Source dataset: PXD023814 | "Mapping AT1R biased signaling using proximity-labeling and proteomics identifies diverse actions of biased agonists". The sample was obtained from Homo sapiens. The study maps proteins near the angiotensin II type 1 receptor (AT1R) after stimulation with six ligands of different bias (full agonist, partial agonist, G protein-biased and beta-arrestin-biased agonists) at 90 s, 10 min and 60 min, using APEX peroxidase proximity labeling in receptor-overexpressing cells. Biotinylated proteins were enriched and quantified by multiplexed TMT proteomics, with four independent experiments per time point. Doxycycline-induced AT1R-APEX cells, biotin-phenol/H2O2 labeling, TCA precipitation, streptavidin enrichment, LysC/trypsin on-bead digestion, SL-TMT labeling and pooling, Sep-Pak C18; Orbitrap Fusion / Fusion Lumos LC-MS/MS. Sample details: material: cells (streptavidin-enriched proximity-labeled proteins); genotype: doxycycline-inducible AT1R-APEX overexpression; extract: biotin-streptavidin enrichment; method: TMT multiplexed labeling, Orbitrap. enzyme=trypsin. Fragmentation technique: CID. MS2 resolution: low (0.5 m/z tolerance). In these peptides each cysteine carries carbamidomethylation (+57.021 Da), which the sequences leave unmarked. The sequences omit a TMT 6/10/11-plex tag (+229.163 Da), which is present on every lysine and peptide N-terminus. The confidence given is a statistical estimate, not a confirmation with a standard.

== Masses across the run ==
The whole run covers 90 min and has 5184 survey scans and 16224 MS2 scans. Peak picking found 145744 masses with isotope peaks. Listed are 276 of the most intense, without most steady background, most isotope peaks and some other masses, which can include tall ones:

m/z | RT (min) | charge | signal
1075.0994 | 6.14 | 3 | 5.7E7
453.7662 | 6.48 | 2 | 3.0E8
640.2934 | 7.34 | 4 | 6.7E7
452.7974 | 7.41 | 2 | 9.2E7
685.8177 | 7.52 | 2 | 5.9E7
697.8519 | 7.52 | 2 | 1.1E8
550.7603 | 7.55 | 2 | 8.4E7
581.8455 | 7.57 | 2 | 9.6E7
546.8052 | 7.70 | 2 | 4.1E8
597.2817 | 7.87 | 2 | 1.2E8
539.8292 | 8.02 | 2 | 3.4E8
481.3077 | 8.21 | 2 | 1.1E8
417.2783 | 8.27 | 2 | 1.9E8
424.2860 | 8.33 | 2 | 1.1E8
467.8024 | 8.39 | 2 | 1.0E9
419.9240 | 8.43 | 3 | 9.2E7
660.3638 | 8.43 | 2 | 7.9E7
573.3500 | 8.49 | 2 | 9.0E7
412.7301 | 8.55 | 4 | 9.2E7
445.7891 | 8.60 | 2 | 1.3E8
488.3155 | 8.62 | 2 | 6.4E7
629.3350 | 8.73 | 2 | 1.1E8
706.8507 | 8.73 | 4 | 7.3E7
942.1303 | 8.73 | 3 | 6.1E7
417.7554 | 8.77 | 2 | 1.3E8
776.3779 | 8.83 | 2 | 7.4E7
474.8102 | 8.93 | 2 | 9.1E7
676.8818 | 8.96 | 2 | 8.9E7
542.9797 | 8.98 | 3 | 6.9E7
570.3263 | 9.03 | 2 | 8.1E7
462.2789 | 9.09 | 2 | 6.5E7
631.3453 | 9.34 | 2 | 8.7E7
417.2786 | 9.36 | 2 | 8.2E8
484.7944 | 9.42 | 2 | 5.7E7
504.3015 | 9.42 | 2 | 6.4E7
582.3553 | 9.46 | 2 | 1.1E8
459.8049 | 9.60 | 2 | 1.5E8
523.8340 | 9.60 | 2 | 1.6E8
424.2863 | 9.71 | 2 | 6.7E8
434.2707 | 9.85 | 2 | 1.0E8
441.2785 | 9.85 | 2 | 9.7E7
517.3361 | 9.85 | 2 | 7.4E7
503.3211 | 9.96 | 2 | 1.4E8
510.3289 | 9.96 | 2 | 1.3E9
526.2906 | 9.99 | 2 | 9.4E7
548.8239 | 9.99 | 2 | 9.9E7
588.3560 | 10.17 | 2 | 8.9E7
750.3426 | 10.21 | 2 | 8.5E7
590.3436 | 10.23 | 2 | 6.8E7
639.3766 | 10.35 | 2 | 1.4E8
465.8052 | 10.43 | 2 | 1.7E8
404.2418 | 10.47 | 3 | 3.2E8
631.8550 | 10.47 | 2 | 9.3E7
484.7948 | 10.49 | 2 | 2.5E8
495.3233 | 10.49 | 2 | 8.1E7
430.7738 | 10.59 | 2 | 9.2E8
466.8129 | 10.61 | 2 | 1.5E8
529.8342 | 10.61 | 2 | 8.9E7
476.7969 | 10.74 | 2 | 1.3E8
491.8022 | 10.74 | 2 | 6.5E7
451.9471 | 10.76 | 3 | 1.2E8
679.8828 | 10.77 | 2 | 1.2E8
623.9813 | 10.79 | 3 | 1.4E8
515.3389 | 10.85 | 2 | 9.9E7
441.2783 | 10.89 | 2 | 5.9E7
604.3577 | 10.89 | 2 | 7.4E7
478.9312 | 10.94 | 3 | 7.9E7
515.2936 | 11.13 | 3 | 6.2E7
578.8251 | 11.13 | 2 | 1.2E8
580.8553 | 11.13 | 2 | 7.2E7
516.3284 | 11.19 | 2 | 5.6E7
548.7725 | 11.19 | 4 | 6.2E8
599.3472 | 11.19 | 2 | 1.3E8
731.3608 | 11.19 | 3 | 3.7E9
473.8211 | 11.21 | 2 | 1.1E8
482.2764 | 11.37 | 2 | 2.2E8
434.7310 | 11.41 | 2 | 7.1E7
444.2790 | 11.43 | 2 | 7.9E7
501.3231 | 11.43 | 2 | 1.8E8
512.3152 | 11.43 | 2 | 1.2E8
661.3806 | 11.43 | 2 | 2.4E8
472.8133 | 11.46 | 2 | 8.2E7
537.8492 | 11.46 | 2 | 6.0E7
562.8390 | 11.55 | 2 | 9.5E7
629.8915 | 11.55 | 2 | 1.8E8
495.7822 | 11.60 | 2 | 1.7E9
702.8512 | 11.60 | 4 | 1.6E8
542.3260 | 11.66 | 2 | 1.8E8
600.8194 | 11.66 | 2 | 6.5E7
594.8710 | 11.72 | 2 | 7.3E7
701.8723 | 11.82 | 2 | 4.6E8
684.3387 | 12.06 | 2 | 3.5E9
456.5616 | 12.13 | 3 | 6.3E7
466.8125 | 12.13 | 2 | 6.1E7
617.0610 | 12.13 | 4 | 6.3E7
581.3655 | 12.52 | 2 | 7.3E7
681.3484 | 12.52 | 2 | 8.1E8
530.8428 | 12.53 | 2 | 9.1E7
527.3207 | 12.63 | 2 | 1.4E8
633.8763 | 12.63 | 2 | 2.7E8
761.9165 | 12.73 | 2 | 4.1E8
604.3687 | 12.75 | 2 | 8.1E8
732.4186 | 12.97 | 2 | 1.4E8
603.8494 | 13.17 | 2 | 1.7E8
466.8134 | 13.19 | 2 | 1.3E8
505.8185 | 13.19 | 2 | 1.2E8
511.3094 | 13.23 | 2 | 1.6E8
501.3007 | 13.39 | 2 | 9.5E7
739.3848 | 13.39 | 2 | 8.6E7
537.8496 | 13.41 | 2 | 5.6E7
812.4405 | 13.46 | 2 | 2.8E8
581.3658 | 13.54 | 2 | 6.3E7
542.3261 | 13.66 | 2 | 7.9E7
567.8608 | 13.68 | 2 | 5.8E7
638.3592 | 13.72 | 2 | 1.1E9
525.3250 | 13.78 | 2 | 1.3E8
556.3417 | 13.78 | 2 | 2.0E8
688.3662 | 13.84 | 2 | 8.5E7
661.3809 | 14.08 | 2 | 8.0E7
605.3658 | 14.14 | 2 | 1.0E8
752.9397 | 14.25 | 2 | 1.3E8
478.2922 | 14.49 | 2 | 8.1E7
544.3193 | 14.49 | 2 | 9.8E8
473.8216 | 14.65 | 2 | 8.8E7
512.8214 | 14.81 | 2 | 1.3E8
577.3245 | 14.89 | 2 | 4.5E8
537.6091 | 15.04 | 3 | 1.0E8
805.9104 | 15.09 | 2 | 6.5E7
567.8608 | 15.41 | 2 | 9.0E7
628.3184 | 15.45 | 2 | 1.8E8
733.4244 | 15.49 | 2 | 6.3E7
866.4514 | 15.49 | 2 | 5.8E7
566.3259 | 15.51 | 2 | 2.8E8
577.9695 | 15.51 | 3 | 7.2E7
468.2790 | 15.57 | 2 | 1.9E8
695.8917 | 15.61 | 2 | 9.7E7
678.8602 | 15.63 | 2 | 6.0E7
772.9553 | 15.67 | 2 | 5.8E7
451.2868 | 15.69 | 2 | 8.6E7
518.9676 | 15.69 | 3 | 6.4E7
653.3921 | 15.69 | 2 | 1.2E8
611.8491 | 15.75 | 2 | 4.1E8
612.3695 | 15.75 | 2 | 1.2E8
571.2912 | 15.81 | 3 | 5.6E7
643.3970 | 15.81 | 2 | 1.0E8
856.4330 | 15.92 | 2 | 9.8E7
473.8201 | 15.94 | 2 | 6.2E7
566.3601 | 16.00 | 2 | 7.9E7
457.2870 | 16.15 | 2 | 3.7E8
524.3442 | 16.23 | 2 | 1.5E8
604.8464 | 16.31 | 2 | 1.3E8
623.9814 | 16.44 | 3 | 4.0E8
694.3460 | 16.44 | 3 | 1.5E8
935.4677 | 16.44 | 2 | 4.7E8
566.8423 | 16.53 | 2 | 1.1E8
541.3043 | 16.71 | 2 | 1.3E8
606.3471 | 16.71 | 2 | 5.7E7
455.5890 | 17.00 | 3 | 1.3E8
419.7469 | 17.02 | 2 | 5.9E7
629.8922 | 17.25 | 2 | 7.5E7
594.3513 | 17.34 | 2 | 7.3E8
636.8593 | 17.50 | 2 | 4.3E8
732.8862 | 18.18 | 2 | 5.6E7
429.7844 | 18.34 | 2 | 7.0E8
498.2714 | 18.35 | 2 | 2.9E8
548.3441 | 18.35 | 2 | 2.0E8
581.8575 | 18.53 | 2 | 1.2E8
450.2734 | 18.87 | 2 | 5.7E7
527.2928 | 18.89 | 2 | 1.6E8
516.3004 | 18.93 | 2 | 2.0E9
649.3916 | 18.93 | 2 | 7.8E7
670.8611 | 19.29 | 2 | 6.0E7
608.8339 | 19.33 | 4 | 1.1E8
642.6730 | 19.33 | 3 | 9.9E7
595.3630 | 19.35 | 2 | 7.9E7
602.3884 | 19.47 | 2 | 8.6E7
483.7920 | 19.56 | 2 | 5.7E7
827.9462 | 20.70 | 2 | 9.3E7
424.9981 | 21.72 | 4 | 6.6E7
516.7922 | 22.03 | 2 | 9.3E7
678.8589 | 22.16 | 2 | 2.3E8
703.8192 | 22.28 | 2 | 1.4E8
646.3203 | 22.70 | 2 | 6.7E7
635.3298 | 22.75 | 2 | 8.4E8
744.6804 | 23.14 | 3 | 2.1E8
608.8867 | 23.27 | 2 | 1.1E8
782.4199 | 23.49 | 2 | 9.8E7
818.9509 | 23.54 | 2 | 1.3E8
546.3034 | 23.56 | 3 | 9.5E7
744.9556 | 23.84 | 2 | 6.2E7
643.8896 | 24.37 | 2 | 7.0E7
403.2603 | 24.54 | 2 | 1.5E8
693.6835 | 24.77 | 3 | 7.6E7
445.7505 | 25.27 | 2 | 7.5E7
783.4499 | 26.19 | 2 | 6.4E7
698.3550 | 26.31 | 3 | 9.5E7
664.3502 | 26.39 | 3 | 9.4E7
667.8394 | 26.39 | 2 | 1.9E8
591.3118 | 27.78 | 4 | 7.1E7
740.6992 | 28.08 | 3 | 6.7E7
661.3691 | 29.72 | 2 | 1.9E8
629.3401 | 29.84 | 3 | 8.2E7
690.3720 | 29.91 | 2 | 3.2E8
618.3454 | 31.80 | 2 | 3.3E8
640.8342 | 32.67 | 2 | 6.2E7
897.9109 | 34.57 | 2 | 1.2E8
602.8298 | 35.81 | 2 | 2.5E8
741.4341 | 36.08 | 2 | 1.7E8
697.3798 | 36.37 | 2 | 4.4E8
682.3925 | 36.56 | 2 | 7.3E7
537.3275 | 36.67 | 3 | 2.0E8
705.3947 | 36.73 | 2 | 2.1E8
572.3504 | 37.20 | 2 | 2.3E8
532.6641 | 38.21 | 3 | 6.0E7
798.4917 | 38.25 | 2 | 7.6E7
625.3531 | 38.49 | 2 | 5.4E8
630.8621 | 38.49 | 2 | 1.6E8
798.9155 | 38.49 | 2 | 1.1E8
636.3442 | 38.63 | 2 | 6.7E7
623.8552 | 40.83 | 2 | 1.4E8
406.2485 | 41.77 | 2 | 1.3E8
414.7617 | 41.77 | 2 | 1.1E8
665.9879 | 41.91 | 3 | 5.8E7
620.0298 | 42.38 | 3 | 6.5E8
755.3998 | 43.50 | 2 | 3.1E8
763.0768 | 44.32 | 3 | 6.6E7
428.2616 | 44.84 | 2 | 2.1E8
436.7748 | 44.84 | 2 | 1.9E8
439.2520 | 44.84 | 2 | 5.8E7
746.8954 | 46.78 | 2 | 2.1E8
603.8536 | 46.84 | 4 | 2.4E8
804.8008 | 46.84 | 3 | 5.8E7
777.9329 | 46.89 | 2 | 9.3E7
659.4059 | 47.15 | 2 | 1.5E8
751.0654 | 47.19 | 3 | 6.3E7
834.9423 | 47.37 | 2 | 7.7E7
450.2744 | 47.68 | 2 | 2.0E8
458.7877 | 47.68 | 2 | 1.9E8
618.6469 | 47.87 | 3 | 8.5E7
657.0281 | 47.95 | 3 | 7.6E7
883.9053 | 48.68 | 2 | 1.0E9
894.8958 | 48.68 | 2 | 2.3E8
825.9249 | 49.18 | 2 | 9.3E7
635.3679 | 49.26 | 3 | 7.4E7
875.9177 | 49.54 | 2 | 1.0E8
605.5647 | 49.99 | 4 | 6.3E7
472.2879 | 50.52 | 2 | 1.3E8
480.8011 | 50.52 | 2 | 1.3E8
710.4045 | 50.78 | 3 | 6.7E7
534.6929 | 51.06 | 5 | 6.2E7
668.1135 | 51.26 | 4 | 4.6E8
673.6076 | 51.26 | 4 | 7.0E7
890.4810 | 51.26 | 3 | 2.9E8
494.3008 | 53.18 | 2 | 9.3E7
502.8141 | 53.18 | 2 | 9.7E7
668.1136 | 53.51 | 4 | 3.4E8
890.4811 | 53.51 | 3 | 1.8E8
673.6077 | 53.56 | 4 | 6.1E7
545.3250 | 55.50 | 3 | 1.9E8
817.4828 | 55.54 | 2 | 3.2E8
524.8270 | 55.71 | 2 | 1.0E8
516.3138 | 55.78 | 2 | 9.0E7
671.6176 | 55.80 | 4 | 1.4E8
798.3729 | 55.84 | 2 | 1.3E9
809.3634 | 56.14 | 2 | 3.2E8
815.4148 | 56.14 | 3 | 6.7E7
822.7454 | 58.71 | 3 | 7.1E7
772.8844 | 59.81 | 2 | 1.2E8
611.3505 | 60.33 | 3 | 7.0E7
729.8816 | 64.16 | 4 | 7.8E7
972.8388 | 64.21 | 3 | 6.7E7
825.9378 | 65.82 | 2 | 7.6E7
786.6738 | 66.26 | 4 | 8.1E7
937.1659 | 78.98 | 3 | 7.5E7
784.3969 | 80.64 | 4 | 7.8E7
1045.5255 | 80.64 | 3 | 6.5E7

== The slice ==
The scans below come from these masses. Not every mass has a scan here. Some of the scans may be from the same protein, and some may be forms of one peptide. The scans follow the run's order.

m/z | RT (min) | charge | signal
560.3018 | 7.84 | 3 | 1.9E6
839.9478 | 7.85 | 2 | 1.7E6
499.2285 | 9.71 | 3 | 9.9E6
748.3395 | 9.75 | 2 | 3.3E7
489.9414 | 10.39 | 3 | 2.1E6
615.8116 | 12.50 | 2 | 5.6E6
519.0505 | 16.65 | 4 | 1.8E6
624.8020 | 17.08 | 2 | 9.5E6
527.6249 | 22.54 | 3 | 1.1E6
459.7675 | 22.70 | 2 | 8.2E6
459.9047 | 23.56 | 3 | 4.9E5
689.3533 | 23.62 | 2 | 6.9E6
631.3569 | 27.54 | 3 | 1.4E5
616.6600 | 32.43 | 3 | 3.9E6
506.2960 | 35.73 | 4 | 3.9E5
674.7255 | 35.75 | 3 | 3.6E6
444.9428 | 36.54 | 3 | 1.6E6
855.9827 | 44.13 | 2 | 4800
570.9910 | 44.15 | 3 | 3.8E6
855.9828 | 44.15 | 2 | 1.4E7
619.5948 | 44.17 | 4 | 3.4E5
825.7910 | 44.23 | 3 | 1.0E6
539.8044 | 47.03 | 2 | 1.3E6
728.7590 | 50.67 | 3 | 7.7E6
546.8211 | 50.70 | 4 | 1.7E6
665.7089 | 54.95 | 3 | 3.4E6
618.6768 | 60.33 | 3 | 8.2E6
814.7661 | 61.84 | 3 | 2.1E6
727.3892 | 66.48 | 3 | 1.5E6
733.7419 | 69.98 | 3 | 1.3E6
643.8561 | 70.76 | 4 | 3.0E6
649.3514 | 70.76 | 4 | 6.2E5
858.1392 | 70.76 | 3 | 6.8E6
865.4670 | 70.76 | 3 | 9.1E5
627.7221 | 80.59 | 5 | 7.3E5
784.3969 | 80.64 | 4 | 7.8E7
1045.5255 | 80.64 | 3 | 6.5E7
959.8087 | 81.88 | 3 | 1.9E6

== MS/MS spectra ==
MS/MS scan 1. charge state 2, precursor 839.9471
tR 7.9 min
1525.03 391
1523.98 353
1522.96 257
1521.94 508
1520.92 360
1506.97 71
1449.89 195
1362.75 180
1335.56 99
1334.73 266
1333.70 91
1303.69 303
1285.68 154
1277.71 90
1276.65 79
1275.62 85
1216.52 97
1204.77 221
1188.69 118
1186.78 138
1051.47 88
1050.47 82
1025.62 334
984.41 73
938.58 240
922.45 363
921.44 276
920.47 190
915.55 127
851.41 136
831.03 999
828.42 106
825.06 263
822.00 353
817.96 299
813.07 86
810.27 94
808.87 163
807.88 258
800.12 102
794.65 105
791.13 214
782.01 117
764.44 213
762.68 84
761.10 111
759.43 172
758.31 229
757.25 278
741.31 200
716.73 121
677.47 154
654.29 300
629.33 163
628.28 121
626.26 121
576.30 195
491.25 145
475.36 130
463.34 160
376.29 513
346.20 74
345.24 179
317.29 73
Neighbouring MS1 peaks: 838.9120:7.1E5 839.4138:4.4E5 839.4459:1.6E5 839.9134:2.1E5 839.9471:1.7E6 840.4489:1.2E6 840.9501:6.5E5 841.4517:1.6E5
What it could be: {"SSSYSSSSTTVK": "99%"}
Source protein: Proteinase-activated receptor 2 (F2RL1, P55085)
Peak labels:
317.29 b1
376.29 y1 or a2
463.34 a3
475.36 y2
491.25 b3
576.30 y3
626.26 a4
654.29 b4
677.47 y4
741.31 b5
764.44 y5
810.27 b6-18
828.42 b6
831.03 precursor-18(2+)
851.41 y6
915.55 b7
920.47 y7-18
921.44 y7-17
938.58 y7
984.41 b8-18
1025.62 y8
1188.69 y9
1275.62 y10
1276.65 y10 iso1
1285.68 b11-18
1303.69 b11
1362.75 y11

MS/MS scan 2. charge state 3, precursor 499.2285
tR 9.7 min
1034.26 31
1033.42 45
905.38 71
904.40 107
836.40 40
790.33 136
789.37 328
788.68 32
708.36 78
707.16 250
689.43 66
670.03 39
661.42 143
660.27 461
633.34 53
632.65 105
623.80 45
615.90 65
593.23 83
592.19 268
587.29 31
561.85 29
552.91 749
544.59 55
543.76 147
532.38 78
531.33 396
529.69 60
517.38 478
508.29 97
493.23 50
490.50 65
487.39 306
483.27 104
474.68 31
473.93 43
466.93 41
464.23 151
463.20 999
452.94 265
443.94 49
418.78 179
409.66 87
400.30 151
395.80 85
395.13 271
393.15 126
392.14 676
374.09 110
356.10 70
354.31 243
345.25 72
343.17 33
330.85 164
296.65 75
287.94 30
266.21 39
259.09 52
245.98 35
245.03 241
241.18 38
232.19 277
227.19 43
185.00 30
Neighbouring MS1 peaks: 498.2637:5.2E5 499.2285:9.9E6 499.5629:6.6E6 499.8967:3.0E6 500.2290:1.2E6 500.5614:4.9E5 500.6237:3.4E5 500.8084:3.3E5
What it could be: {"GIMEEDEACGR": "99%"}
Source protein: Junction plakoglobin (JUP, P14923)
Peak labels:
232.19 y2 or y4(2+)
259.09 a1
296.65 y5(2+)
330.85 b4(2+)
354.31 y6(2+)
374.09 y3-18
392.14 y3
393.15 y3 iso1
395.13 b5(2+)
400.30 b2
409.66 y7-18(2+)
418.78 y7(2+)
452.94 b6(2+)
463.20 y4
464.23 y4 iso1
483.27 y8(2+)
508.29 b7-18(2+)
517.38 b7(2+)
531.33 b3
532.38 b3 iso1
543.76 b8-18(2+)
552.91 b8(2+)
592.19 y5
593.23 y5 iso1
623.80 b9-18(2+)
632.65 b9(2+)
660.27 b4
707.16 y6
708.36 y6 iso1
789.37 b5
790.33 b5 iso1
836.40 y7
904.40 b6
905.38 b6 iso1
1033.42 b7
1034.26 b7 iso1

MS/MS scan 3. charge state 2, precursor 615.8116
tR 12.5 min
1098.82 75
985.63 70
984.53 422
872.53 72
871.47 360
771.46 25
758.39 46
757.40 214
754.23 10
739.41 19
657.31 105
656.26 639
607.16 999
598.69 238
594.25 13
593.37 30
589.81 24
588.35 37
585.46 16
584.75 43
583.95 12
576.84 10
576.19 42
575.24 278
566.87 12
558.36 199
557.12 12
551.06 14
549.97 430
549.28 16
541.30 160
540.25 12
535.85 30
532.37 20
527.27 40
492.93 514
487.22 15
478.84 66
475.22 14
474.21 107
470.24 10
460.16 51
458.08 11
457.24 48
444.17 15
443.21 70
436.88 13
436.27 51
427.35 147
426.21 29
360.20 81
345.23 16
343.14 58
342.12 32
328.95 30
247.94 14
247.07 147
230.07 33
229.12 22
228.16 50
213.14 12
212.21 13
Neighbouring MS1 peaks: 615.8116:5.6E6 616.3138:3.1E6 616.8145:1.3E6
What it could be: {"DDPVTNLNN": "99%"}
Source protein: Alpha-actinin-4 (ACTN4, O43707)
Peak labels:
230.07 y2-17
247.07 y2
342.12 y3-18
343.14 y3-17
360.20 y3
443.21 b2-17
444.17 b2-17 iso1
457.24 y4-17
458.08 y4-17 iso1
460.16 b2
474.21 y4
475.22 y4 iso1
575.24 y5
576.19 y5 iso1
607.16 precursor-18(2+)
656.26 b4
739.41 b5-18
757.40 b5
758.39 b5 iso1
771.46 y7
871.47 b6
872.53 b6 iso1
984.53 b7
985.63 b7 iso1

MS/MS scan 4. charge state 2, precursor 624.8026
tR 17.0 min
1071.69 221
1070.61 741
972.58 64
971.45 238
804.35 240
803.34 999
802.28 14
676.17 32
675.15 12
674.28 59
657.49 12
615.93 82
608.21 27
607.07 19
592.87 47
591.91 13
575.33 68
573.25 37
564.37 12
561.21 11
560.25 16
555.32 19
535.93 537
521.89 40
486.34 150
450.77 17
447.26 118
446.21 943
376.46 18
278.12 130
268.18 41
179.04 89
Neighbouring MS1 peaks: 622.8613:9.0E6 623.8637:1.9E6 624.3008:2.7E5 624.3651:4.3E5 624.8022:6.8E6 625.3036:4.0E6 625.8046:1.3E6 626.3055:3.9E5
What it could be: {"DDITEPAVC": "99%"}
Source protein: Junction plakoglobin (JUP, P14923)
Peak labels:
179.04 y1
278.12 y2
446.21 y4
447.26 y4 iso1
555.32 b3-18
573.25 b3
575.33 y5
615.93 precursor-18(2+)
674.28 b4
675.15 b4 iso1
676.17 y6
803.34 b5
804.35 b5 iso1
971.45 b7
972.58 b7 iso1
1070.61 b8
1071.69 b8 iso1

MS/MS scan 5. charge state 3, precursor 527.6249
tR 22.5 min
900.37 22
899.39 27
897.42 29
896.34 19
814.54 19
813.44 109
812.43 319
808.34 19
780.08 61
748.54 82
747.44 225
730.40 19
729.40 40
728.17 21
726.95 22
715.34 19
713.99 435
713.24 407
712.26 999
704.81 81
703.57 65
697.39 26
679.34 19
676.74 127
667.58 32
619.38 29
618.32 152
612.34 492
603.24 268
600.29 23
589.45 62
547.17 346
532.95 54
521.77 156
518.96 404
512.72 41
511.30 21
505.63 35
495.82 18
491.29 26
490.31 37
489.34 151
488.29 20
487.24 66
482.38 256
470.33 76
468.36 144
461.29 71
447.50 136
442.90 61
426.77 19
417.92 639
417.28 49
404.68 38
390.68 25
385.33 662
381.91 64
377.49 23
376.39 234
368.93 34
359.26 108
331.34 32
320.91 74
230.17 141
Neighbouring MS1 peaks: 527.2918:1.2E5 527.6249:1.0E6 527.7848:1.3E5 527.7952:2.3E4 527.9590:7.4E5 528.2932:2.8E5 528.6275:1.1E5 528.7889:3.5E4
What it could be: {"LM[+15.9949]EQACNIK": "50%", "EEEERRM[+15.9949]K": "5%"}
Source protein: Rab GTPase-activating protein 1-like (RABGAP1L, Q5R372), if the peptide is right
Peak labels for the leading candidate:
359.26 y1-17
376.39 y1
377.49 y1 iso1
417.92 y5(2+)
489.34 y2
521.77 precursor-18(3+)
547.17 b7(2+)
603.24 y3 or b8(2+)
729.40 b4-18
747.44 b4
748.54 b4 iso1

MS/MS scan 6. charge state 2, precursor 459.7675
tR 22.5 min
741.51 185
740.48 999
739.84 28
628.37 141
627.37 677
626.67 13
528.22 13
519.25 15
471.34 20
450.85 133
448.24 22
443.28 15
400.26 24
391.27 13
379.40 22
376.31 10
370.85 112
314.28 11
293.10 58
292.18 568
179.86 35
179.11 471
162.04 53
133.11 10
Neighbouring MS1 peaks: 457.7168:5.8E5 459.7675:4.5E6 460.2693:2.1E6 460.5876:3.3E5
What it could be: {"VAAGVLC": "99%"}
Source protein: Junction plakoglobin (JUP, P14923) (or a close relative)
Peak labels:
162.04 y1-17
179.11 y1
292.18 y2
391.27 y3
400.26 b2
443.28 a3
448.24 y4
450.85 precursor-18(2+)
471.34 b3
627.37 b5
628.37 b5 iso1
740.48 b6
741.51 b6 iso1

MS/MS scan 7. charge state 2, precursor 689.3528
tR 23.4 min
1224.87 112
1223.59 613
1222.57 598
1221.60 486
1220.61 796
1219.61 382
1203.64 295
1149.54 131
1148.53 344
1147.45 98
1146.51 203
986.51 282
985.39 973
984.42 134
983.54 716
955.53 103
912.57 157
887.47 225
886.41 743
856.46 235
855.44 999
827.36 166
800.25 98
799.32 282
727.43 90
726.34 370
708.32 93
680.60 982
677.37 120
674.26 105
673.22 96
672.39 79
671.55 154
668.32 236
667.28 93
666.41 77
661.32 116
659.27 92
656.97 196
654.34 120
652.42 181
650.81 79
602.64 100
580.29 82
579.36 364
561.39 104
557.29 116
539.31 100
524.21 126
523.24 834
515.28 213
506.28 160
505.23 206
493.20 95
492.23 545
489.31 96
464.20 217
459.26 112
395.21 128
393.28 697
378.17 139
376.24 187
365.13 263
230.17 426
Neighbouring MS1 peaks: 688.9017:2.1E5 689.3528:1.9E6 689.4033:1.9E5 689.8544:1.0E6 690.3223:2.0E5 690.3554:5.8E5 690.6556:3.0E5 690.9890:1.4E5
What it could be: {"YVSFEQYGR": "99%"}
Source protein: F-box only protein 17 (FBXO17, Q96EF6)
Peak labels:
378.17 y3-17
393.28 b1
395.21 y3
492.23 b2
493.20 b2 iso1
523.24 y4
524.21 y4 iso1
561.39 b3-18
579.36 b3
580.29 b3 iso1
652.42 y5
680.60 precursor-18(2+)
708.32 b4-18
726.34 b4
727.43 b4 iso1
799.32 y6
800.25 y6 iso1
855.44 b5
856.46 b5 iso1
886.41 y7
887.47 y7 iso1
955.53 a6
983.54 b6
984.42 b6 iso1
985.39 y8
986.51 y8 iso1
1146.51 b7
1147.45 b7 iso1
1203.64 b8

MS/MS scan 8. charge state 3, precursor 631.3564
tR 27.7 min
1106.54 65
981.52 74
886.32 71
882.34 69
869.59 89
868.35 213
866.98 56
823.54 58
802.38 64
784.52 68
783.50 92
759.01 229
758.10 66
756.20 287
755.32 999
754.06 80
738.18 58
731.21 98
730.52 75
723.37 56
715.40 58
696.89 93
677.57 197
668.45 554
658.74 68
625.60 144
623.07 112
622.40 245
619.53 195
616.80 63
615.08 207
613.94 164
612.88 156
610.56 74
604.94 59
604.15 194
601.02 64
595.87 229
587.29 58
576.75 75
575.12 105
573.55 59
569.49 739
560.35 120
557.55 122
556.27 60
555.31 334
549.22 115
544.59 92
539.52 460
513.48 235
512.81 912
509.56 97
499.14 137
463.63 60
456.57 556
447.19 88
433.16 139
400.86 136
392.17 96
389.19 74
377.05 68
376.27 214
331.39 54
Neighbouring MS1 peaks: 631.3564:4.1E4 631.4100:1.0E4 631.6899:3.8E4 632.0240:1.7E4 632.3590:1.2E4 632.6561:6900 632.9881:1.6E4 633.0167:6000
What it could be: {"LESSHQLISEYK": "99%"}
Source protein: Ankyrin repeat domain-containing protein 26 (ANKRD26, Q9UPS8)
Peak labels:
376.27 y1
392.17 b5(2+)
447.19 b6-18(2+)
456.57 b6(2+)
512.81 b7(2+)
539.52 y2
555.31 y7(2+)
560.35 b8-18(2+)
569.49 b8(2+)
612.88 b9(2+)
615.08 y8-18(2+)
625.60 precursor-18(3+)
668.45 y3
677.57 b10(2+)
755.32 y4
756.20 y4 iso1
759.01 b11(2+)
783.50 b5
868.35 y5
981.52 y6

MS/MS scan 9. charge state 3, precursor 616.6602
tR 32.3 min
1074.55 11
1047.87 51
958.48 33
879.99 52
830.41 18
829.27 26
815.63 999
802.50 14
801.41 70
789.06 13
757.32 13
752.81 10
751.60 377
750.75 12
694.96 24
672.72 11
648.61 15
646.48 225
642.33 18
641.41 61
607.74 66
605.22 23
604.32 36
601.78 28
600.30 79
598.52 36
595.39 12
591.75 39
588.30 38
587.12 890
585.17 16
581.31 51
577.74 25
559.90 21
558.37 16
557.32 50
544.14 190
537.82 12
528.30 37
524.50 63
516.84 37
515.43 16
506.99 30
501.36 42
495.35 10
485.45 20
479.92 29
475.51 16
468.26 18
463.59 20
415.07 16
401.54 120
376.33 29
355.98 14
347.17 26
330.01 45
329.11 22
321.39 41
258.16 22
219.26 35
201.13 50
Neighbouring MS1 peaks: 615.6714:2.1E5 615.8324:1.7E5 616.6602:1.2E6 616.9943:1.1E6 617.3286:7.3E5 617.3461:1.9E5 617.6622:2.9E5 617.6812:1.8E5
What it could be: {"NLALCPANHAPLQEA": "99%"}
Source protein: Junction plakoglobin (JUP, P14923)
Peak labels:
201.13 y2-18
329.11 y3-18
347.17 y3
401.54 b5(2+)
485.45 b7(2+)
524.50 y10(2+)
528.30 b3
557.32 y5
558.37 y5 iso1
604.32 y11(2+)
641.41 b4
642.33 b4 iso1
646.48 b10(2+)
694.96 b11(2+)
751.60 b12(2+)
801.41 b5
802.50 b5 iso1
815.63 b13(2+)
879.99 b14(2+)

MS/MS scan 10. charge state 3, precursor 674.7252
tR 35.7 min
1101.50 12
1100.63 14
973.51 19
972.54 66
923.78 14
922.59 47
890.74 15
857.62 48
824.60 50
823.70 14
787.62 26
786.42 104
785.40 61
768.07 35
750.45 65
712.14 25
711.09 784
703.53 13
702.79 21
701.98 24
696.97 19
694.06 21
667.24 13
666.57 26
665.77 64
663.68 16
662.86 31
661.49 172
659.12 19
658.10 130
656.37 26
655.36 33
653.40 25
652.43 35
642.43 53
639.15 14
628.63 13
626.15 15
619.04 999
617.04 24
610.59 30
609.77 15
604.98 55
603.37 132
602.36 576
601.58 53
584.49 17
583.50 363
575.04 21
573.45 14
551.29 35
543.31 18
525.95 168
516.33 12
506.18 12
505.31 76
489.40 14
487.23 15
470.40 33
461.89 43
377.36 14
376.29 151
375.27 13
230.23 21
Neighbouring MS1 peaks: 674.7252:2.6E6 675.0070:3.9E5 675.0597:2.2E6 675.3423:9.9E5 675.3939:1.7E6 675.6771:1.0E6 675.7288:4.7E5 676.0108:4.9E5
What it could be: {"SLLLEHQDAIAPEK": "99%"}
Source protein: Ras GTPase-activating-like protein IQGAP2 (IQGAP2, Q13576)
Peak labels:
376.29 y1
377.36 y1 iso1
461.89 b6(2+)
505.31 y2
506.18 y2 iso1
525.95 b7(2+)
583.50 b8(2+)
602.36 y3
603.37 y3 iso1
619.04 b9(2+)
655.36 y4-18
701.98 b11-18(2+)
711.09 b11(2+)
750.45 b12-18(2+)
785.40 b5
786.42 y5
857.62 y6
922.59 b6
923.78 b6 iso1
972.54 y7
973.51 y7 iso1
1100.63 y8
1101.50 y8 iso1

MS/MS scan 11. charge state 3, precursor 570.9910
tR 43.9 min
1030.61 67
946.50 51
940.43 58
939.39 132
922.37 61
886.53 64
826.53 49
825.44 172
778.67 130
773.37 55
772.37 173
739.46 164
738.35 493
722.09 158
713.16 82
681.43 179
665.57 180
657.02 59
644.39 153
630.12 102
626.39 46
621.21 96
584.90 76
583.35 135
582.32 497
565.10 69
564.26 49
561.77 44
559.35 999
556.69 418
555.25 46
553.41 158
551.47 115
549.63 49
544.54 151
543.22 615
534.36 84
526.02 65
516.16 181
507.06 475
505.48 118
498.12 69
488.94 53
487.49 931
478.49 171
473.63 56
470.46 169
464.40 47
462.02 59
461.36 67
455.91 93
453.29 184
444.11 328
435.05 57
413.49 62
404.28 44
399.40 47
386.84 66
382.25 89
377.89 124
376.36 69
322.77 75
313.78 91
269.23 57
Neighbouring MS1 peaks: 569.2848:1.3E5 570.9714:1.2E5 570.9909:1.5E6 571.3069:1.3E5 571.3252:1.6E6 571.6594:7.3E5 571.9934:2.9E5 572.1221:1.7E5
What it could be: {"TLVTQNSGVEALIH": "99%"}
Source protein: Junction plakoglobin (JUP, P14923)
Peak labels:
269.23 y2
382.25 y3
444.11 b2
453.29 y4
470.46 y9(2+)
478.49 b7-18(2+)
487.49 b7(2+)
507.06 b8-18(2+)
516.16 b8(2+)
534.36 y10(2+)
543.22 b3
564.26 y5-18
582.32 y5
583.35 y5 iso1
584.90 y11(2+)
626.39 b4-18
630.12 b10(2+)
644.39 b4
665.57 b11(2+)
681.43 y6
722.09 b12(2+)
738.35 y7
739.46 y7 iso1
772.37 b5
773.37 b5 iso1
778.67 b13(2+)
825.44 y8
826.53 y8 iso1
886.53 b6
939.39 y9
940.43 y9 iso1
1030.61 b8

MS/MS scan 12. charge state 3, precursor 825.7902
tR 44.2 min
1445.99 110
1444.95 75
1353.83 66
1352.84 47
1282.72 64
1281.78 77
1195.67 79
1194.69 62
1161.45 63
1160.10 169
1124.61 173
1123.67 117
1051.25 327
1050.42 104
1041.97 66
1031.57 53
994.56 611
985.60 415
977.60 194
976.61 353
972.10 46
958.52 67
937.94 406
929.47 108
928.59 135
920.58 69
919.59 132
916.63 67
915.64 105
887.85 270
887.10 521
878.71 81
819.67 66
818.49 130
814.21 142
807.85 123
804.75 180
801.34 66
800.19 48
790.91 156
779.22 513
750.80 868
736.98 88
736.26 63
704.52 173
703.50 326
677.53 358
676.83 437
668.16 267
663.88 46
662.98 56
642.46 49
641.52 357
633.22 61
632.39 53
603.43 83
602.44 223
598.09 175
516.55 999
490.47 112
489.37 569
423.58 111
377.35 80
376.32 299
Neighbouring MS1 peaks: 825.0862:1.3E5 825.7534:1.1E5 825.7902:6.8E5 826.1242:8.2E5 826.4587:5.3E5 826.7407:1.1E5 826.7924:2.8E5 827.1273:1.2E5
What it could be: {"KEEADYSAFGTDTLIK": "99%"}
Source protein: Partitioning defective 6 homolog beta (PARD6B, Q9BYG5)
Peak labels:
376.32 y1
377.35 y1 iso1
423.58 b3(2+)
489.37 y2
490.47 y2 iso1
516.55 b5(2+)
598.09 y9(2+) or b6(2+)
602.44 y3
603.43 y3 iso1
641.52 y10(2+) or b7(2+)
676.83 b8(2+)
703.50 y4
704.52 y4 iso1
750.80 b9(2+)
779.22 b10(2+)
818.49 y5
819.67 y5 iso1
887.10 b12(2+)
919.59 y6
920.58 y6 iso1
928.59 b13-18(2+)
937.94 b13(2+)
958.52 y7-18
976.61 y7
977.60 y7 iso1
1031.57 b5
1050.42 b15(2+)
1123.67 y8
1281.78 y10
1282.72 y10 iso1
1352.84 b8
1444.95 y11

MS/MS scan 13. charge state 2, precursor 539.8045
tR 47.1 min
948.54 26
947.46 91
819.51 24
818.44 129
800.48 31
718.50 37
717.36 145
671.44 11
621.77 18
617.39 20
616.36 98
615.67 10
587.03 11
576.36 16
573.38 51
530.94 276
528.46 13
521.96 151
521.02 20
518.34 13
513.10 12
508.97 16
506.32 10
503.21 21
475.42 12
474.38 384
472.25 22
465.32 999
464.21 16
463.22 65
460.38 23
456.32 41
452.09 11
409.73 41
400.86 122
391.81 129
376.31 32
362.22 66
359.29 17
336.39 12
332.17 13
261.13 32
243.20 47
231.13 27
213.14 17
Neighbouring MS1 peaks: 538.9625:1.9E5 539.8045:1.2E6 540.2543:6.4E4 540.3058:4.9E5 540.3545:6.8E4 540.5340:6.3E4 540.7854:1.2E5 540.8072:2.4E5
What it could be: {"CLLTTEL": "99%"}
Source protein: Band 4.1-like protein 5 (EPB41L5, Q9HCM4)
Peak labels:
243.20 y2-18
261.13 y2
463.22 y4
464.21 y4 iso1
503.21 b2
530.94 precursor-18(2+)
616.36 b3
617.39 b3 iso1
717.36 b4
718.50 b4 iso1
800.48 b5-18
818.44 b5
819.51 b5 iso1
947.46 b6
948.54 b6 iso1

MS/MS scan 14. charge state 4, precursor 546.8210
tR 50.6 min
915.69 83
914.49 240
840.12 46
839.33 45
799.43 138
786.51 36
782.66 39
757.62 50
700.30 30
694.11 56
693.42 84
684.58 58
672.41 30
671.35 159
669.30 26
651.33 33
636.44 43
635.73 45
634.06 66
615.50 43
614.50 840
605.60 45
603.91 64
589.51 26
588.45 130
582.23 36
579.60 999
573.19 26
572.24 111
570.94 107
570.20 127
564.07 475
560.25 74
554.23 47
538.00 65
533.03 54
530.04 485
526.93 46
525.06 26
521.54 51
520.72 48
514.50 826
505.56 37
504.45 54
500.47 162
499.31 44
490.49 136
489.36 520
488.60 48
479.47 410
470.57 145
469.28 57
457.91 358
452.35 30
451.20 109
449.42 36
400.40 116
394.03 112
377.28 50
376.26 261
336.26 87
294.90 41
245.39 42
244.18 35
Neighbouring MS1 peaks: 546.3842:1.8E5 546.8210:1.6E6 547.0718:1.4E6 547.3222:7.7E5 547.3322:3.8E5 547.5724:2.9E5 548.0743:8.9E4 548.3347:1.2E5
What it could be: {"VDQVQDIVTGNPTVIK": "99%"}
Source protein: Ras GTPase-activating-like protein IQGAP2 (IQGAP2, Q13576)
Peak labels:
336.26 b4(2+) or y4-18(2+)
376.26 y1
377.28 y1 iso1
394.03 y5(2+)
400.40 b5(2+)
457.91 b6(2+)
479.47 y7(2+)
489.36 y2
490.49 y2 iso1
514.50 b7(2+)
530.04 y8(2+)
564.07 b8(2+)
572.24 b3
573.19 b3 iso1
579.60 y9(2+)
588.45 y3
589.51 y3 iso1
614.50 b9(2+)
671.35 b4
693.42 y11(2+)
757.62 y12(2+)
786.51 y5
799.43 b5
914.49 b6
915.69 b6 iso1

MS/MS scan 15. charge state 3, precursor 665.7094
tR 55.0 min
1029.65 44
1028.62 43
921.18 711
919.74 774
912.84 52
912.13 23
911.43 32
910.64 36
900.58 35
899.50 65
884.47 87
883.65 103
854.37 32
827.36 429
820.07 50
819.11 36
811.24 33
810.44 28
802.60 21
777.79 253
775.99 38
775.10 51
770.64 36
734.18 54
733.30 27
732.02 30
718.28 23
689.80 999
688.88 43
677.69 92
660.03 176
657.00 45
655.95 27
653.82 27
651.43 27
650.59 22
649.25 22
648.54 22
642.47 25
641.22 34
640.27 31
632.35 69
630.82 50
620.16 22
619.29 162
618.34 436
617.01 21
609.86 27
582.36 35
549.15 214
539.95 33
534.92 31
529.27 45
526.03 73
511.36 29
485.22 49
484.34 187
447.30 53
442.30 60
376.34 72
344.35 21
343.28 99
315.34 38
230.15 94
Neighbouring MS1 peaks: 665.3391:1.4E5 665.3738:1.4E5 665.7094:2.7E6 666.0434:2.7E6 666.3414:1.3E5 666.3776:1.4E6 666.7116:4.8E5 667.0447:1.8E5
What it could be: not identified

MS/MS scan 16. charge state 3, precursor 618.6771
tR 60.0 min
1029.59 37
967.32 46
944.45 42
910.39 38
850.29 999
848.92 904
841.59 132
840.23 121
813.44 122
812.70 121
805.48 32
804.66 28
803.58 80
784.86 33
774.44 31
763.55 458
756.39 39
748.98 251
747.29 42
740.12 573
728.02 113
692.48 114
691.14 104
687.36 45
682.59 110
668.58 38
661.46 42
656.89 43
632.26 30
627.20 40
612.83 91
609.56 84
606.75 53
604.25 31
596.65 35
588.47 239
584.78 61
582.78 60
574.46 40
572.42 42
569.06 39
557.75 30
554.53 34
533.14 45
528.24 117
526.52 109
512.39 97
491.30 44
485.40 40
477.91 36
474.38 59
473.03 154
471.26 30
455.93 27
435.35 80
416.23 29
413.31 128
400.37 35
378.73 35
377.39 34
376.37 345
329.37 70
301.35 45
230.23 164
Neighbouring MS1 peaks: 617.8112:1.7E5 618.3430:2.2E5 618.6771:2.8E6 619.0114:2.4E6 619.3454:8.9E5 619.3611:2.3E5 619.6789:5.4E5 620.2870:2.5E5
What it could be: {"VAAGVLCELAQDK with a sodium ion in place of a proton (+21.982 Da); the site is not settled": "90%"}
Source protein: Junction plakoglobin (JUP, P14923) (or a close relative)
Peak labels:
329.37 b1
376.37 y1
377.39 y1 iso1
400.37 b2
471.26 b3
477.91 y6(2+)
491.30 y2
526.52 b8(2+)
528.24 b4
557.75 y7(2+)
609.56 b10-18(2+) or b5-18
612.83 precursor-18(3+)
682.59 b11(2+)
692.48 y10(2+)
728.02 y11(2+)
740.12 b12(2+)
763.55 y12(2+)
803.58 y5
804.66 y5 iso1

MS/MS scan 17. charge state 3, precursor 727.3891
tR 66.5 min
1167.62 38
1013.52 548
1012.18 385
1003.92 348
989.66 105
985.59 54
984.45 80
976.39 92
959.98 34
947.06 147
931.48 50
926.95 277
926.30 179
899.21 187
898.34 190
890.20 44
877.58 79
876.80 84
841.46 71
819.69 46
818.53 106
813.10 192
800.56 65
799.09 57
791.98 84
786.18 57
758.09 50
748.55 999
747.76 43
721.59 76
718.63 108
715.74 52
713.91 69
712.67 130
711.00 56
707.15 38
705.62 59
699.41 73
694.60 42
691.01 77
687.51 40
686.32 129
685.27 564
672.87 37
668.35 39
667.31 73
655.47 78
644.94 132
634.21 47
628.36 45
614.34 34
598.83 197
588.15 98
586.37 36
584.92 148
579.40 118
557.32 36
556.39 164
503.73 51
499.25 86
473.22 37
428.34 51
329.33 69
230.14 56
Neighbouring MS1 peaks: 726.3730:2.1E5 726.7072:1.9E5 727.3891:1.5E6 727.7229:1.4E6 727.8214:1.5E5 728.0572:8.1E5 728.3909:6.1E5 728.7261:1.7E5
What it could be: {"VVAVGYINEAIDEGNPLR and a sodium ion in place of a proton (+21.982 Da), position not fixed by the fragments": "90%"}
Source protein: Ras GTPase-activating-like protein IQGAP2 (IQGAP2, Q13576)
Peak labels:
329.33 b1
428.34 b2
499.25 y4 or b3
556.39 y5
557.32 y5 iso1
598.83 b9(2+)
655.47 b5
667.31 y6-18
685.27 y6
686.32 y6 iso1
691.01 b11(2+)
748.55 b12(2+)
791.98 y14(2+)
813.10 b13(2+)
818.53 b6
819.69 b6 iso1
876.80 y16(2+)
898.34 b15(2+)
926.95 y17(2+)
931.48 b7
947.06 b16(2+)
984.45 y9
985.59 y9 iso1
1003.92 b17(2+)

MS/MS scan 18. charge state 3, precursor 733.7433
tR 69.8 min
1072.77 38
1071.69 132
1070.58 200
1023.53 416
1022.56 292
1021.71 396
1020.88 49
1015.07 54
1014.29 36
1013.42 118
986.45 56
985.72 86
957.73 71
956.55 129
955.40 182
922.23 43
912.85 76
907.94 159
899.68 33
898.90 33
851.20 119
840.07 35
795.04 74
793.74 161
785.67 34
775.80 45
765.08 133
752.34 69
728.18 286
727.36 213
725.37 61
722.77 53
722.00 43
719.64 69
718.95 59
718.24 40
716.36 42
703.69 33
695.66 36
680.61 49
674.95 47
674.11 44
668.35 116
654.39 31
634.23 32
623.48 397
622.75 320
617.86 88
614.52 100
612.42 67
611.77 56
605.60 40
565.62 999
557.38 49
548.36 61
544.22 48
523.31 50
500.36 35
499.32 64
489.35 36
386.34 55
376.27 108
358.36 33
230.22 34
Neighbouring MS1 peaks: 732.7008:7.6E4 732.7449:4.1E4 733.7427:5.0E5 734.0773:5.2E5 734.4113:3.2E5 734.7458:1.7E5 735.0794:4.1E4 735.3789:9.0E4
What it could be: unknown

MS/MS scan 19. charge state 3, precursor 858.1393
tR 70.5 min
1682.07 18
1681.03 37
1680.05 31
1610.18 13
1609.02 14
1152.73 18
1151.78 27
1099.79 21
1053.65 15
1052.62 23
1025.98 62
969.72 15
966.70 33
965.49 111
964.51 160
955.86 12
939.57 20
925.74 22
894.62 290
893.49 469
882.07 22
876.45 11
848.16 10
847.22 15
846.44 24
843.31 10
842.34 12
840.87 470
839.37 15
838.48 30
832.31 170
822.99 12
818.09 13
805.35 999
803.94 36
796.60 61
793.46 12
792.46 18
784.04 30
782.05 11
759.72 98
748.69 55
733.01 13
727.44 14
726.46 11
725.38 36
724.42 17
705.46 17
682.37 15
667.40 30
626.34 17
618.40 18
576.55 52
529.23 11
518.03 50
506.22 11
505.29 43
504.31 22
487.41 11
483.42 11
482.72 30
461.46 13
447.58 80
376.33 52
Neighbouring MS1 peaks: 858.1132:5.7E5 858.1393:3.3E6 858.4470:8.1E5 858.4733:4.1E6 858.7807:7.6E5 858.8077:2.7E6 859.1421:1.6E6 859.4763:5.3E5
What it could be: {"NPNAVLTLVDDNLAPEYQK": "99%"}
Source protein: Ras GTPase-activating-like protein IQGAP2 (IQGAP2, Q13576)
Peak labels:
376.33 y1
482.72 y6(2+)
504.31 y2
576.55 b9(2+)
667.40 y3
725.38 b5
726.46 b5 iso1
748.69 b12(2+)
805.35 b13(2+)
838.48 b6
839.37 b6 iso1
840.87 b14(2+)
893.49 y5
894.62 y5 iso1
964.51 y6
965.49 y6 iso1
1025.98 b17-18(2+)
1052.62 b8
1053.65 b8 iso1
1151.78 b9
1152.73 b9 iso1
1680.05 b14
1681.03 b14 iso1

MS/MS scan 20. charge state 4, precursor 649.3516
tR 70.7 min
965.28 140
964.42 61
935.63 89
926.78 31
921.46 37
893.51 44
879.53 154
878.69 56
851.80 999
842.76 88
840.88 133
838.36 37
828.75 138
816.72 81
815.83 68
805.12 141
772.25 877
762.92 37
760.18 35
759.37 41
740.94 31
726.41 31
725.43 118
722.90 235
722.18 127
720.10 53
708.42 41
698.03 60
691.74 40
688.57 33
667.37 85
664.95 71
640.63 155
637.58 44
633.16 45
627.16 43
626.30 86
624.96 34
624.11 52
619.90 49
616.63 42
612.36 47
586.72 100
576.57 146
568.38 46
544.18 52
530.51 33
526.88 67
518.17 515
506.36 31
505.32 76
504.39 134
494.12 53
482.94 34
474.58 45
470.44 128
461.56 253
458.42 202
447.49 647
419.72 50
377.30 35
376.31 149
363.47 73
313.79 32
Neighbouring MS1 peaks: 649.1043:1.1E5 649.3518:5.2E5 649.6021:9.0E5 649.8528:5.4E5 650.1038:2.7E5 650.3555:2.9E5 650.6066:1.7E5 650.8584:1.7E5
Compared with scan 19, this peptide measures about 21.98 Da heavier. The peaks in common include scan 19's b5, b9(2+), y1, y2, y3 and y5. Shifted by that mass, divided by the ion's charge: that scan's b12(2+) to 759.37, b14(2+) to 851.80.
What it could be: {"NPNAVLTLVDDNLAPEYQK with a sodium ion in place of a proton (+21.982 Da); the site is not settled": "90%"}
Source protein: Ras GTPase-activating-like protein IQGAP2 (IQGAP2, Q13576)
Peak labels:
376.31 y1
377.30 y1 iso1
447.49 y5(2+)
470.44 b7(2+)
504.39 y2
576.57 b9(2+)
626.30 b4
627.16 b4 iso1
664.95 y9(2+)
667.37 y3
708.42 b5-17
722.18 y10(2+)
725.43 b5
726.41 b5 iso1
759.37 b12(2+)
772.25 y11(2+)
828.75 y12(2+)
851.80 b14(2+)
893.51 y5
935.63 y14(2+)

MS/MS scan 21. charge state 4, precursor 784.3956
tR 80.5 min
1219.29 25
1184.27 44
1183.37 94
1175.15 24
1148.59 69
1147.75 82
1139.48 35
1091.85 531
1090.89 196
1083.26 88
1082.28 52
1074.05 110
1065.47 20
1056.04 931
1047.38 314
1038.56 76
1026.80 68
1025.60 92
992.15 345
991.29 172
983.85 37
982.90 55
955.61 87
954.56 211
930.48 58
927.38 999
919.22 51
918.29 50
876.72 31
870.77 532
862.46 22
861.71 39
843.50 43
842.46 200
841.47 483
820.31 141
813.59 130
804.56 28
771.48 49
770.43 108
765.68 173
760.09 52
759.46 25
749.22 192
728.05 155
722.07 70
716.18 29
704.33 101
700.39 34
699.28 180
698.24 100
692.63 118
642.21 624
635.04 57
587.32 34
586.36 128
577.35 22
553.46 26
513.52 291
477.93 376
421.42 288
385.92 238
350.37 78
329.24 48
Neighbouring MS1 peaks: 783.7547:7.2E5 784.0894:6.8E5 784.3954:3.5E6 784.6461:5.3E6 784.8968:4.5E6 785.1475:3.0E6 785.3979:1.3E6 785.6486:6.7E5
What it could be: {"VEQIAAIAQELNELDYYDSHNVNTR": "99%"}
Source protein: Alpha-actinin-4 (ACTN4, O43707)
Peak labels:
329.24 b1
385.92 b5(2+)
421.42 b6(2+)
477.93 b7(2+)
513.52 b8(2+)
553.46 y9(2+)
586.36 b3
587.32 b3 iso1
692.63 y11(2+)
699.28 b4
700.39 b4 iso1
704.33 y17(3+)
749.22 y12(2+)
765.68 y19(3+)
770.43 b5
771.48 b5 iso1
813.59 y13(2+)
820.31 b13(2+)
841.47 b6
842.46 b6 iso1
870.77 y14(2+)
876.72 b14(2+)
927.38 y15(2+)
954.56 b7
955.61 b7 iso1
991.29 y16(2+)
1025.60 b8
1090.89 y18(2+)
1147.75 y19(2+)
1183.37 y20(2+)

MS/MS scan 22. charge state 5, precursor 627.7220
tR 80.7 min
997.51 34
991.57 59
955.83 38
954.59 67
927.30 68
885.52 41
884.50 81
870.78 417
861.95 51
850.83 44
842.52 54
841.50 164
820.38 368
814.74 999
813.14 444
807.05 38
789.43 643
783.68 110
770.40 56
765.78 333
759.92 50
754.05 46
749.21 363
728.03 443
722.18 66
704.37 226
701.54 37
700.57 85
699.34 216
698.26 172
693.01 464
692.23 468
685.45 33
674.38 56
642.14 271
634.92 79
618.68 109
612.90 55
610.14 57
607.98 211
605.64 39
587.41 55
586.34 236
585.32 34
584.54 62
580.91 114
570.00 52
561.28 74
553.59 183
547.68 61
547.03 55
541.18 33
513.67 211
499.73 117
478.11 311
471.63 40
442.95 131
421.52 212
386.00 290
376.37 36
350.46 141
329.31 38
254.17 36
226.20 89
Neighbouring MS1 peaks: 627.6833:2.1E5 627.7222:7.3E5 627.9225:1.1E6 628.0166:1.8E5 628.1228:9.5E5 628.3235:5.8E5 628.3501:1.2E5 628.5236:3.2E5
The same neutral mass as scan 21, at another charge and at about the same time. Recurring here: scan 21's b13(2+), y9(2+), y11(2+), y12(2+), y14(2+), y16(2+), y17(3+) and y19(3+).
What it could be: {"VEQIAAIAQELNELDYYDSHNVNTR": "90%"}
Source protein: Alpha-actinin-4 (ACTN4, O43707)
Peak labels:
329.31 b1
350.46 b4(2+)
386.00 b5(2+)
421.52 b6(2+)
499.73 y12(3+)
553.59 y9(2+)
580.91 y14(3+)
586.34 b3
587.41 b3 iso1
618.68 y15(3+)
634.92 y10(2+)
642.14 b10(2+)
692.23 y11(2+)
699.34 b4
704.37 y17(3+)
728.03 y18(3+)
749.21 y12(2+)
765.78 y19(3+)
770.40 b5
789.43 y20(3+)
813.14 y13(2+) or y21(3+)
820.38 b13(2+)
841.50 b6
842.52 b6 iso1
870.78 y14(2+)
954.59 b7
991.57 y16(2+)

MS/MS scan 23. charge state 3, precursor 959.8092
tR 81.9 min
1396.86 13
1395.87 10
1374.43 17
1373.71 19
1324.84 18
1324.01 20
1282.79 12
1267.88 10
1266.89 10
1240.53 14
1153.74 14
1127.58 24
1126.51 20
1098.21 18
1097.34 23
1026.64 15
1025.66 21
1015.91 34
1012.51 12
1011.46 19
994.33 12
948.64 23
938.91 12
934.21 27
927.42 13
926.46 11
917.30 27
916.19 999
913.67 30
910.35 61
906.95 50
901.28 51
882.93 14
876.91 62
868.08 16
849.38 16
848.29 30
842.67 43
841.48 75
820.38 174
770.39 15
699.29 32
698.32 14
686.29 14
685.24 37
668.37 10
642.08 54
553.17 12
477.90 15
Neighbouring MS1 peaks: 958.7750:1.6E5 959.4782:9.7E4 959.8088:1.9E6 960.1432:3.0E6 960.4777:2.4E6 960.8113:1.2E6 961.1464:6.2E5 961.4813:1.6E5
Relative to scan 21, this peptide measures about 257.15 Da lighter. Recurring here: scan 21's b4, b6, b8 and b13(2+).
What it could be: {"VEQIAAIAQELNELDYYDSHNVN": "90%"}
Source protein: Alpha-actinin-4 (ACTN4, O43707)
Peak labels:
685.24 y6
686.29 y6 iso1
699.29 b4
820.38 b13(2+)
841.48 b6
842.67 b6 iso1
848.29 y7
849.38 y7 iso1
934.21 b15(2+)
1025.66 b8
1026.64 b8 iso1
1097.34 b17(2+)

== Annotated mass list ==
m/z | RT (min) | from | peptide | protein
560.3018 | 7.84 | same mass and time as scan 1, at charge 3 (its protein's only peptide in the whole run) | SSSYSSSSTTVK | F2RL1 (rests on one peptide)
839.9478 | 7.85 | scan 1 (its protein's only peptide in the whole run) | SSSYSSSSTTVK | F2RL1 (rests on one peptide)
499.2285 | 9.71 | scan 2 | GIMEEDEACGR | JUP
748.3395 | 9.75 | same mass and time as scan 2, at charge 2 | GIMEEDEACGR | JUP
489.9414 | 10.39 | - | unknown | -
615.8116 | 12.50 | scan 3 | DDPVTNLNN | ACTN4
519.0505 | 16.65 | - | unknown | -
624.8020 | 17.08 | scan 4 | DDITEPAVC | JUP
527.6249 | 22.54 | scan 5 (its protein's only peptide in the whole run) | LM[+15.9949]EQACNIK (uncertain) | RABGAP1L, if the peptide is right (rests on one peptide)
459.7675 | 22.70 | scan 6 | VAAGVLC | JUP (or a close relative)
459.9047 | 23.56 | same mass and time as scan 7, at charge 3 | YVSFEQYGR | FBXO17
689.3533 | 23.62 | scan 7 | YVSFEQYGR | FBXO17
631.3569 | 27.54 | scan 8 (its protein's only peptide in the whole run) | LESSHQLISEYK | ANKRD26 (rests on one peptide)
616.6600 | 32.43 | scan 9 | NLALCPANHAPLQEA | JUP
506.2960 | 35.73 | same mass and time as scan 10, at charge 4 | SLLLEHQDAIAPEK | IQGAP2
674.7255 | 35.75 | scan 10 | SLLLEHQDAIAPEK | IQGAP2
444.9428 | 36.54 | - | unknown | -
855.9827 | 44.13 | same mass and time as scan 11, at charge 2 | TLVTQNSGVEALIH | JUP
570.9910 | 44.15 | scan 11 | TLVTQNSGVEALIH | JUP
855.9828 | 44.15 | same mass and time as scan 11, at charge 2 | TLVTQNSGVEALIH | JUP
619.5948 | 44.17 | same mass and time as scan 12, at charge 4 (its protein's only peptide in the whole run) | KEEADYSAFGTDTLIK | PARD6B (rests on one peptide)
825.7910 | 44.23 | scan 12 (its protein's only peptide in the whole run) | KEEADYSAFGTDTLIK | PARD6B (rests on one peptide)
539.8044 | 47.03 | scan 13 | CLLTTEL | EPB41L5
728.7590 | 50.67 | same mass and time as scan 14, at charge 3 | VDQVQDIVTGNPTVIK | IQGAP2
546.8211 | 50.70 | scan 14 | VDQVQDIVTGNPTVIK | IQGAP2
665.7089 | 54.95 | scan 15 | unknown | -
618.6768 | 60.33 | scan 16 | VAAGVLCELAQDK with a sodium ion in place of a proton (+21.982 Da); the site is not settled | JUP (or a close relative)
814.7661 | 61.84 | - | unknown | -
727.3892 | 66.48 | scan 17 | VVAVGYINEAIDEGNPLR plus a sodium ion in place of a proton (+21.982 Da), site not determined | IQGAP2
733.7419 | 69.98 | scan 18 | unknown | -
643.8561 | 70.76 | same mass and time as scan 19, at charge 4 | NPNAVLTLVDDNLAPEYQK | IQGAP2
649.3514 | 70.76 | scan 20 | NPNAVLTLVDDNLAPEYQK plus a sodium ion in place of a proton (+21.982 Da), site not determined | IQGAP2
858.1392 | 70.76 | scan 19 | NPNAVLTLVDDNLAPEYQK | IQGAP2
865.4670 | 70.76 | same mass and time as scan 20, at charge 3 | NPNAVLTLVDDNLAPEYQK with a sodium ion in place of a proton (+21.982 Da); the site is not settled | IQGAP2
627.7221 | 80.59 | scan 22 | VEQIAAIAQELNELDYYDSHNVNTR | ACTN4
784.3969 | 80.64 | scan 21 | VEQIAAIAQELNELDYYDSHNVNTR | ACTN4
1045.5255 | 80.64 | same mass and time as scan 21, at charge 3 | VEQIAAIAQELNELDYYDSHNVNTR | ACTN4
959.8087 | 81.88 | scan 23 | VEQIAAIAQELNELDYYDSHNVN | ACTN4

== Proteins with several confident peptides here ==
- Scans 2, 4, 6, 9, 11 and 16: 6 peptides of Junction plakoglobin (JUP, P14923). These scans cover residues 41-51, 427-440, 449-457, 507-521 and 603-615 of its 745 residues. 2 of the peptides could also come from a close relative.
- Scans 3, 21, 22 and 23: 3 peptides of Alpha-actinin-4 (ACTN4, O43707). These scans cover residues 218-226 and 470-494 of its 911 residues.
- Scans 10, 14, 17, 19 and 20: 4 peptides of Ras GTPase-activating-like protein IQGAP2 (IQGAP2, Q13576). These scans cover residues 239-257, 454-471, 951-966 and 1220-1233 of its 1575 residues.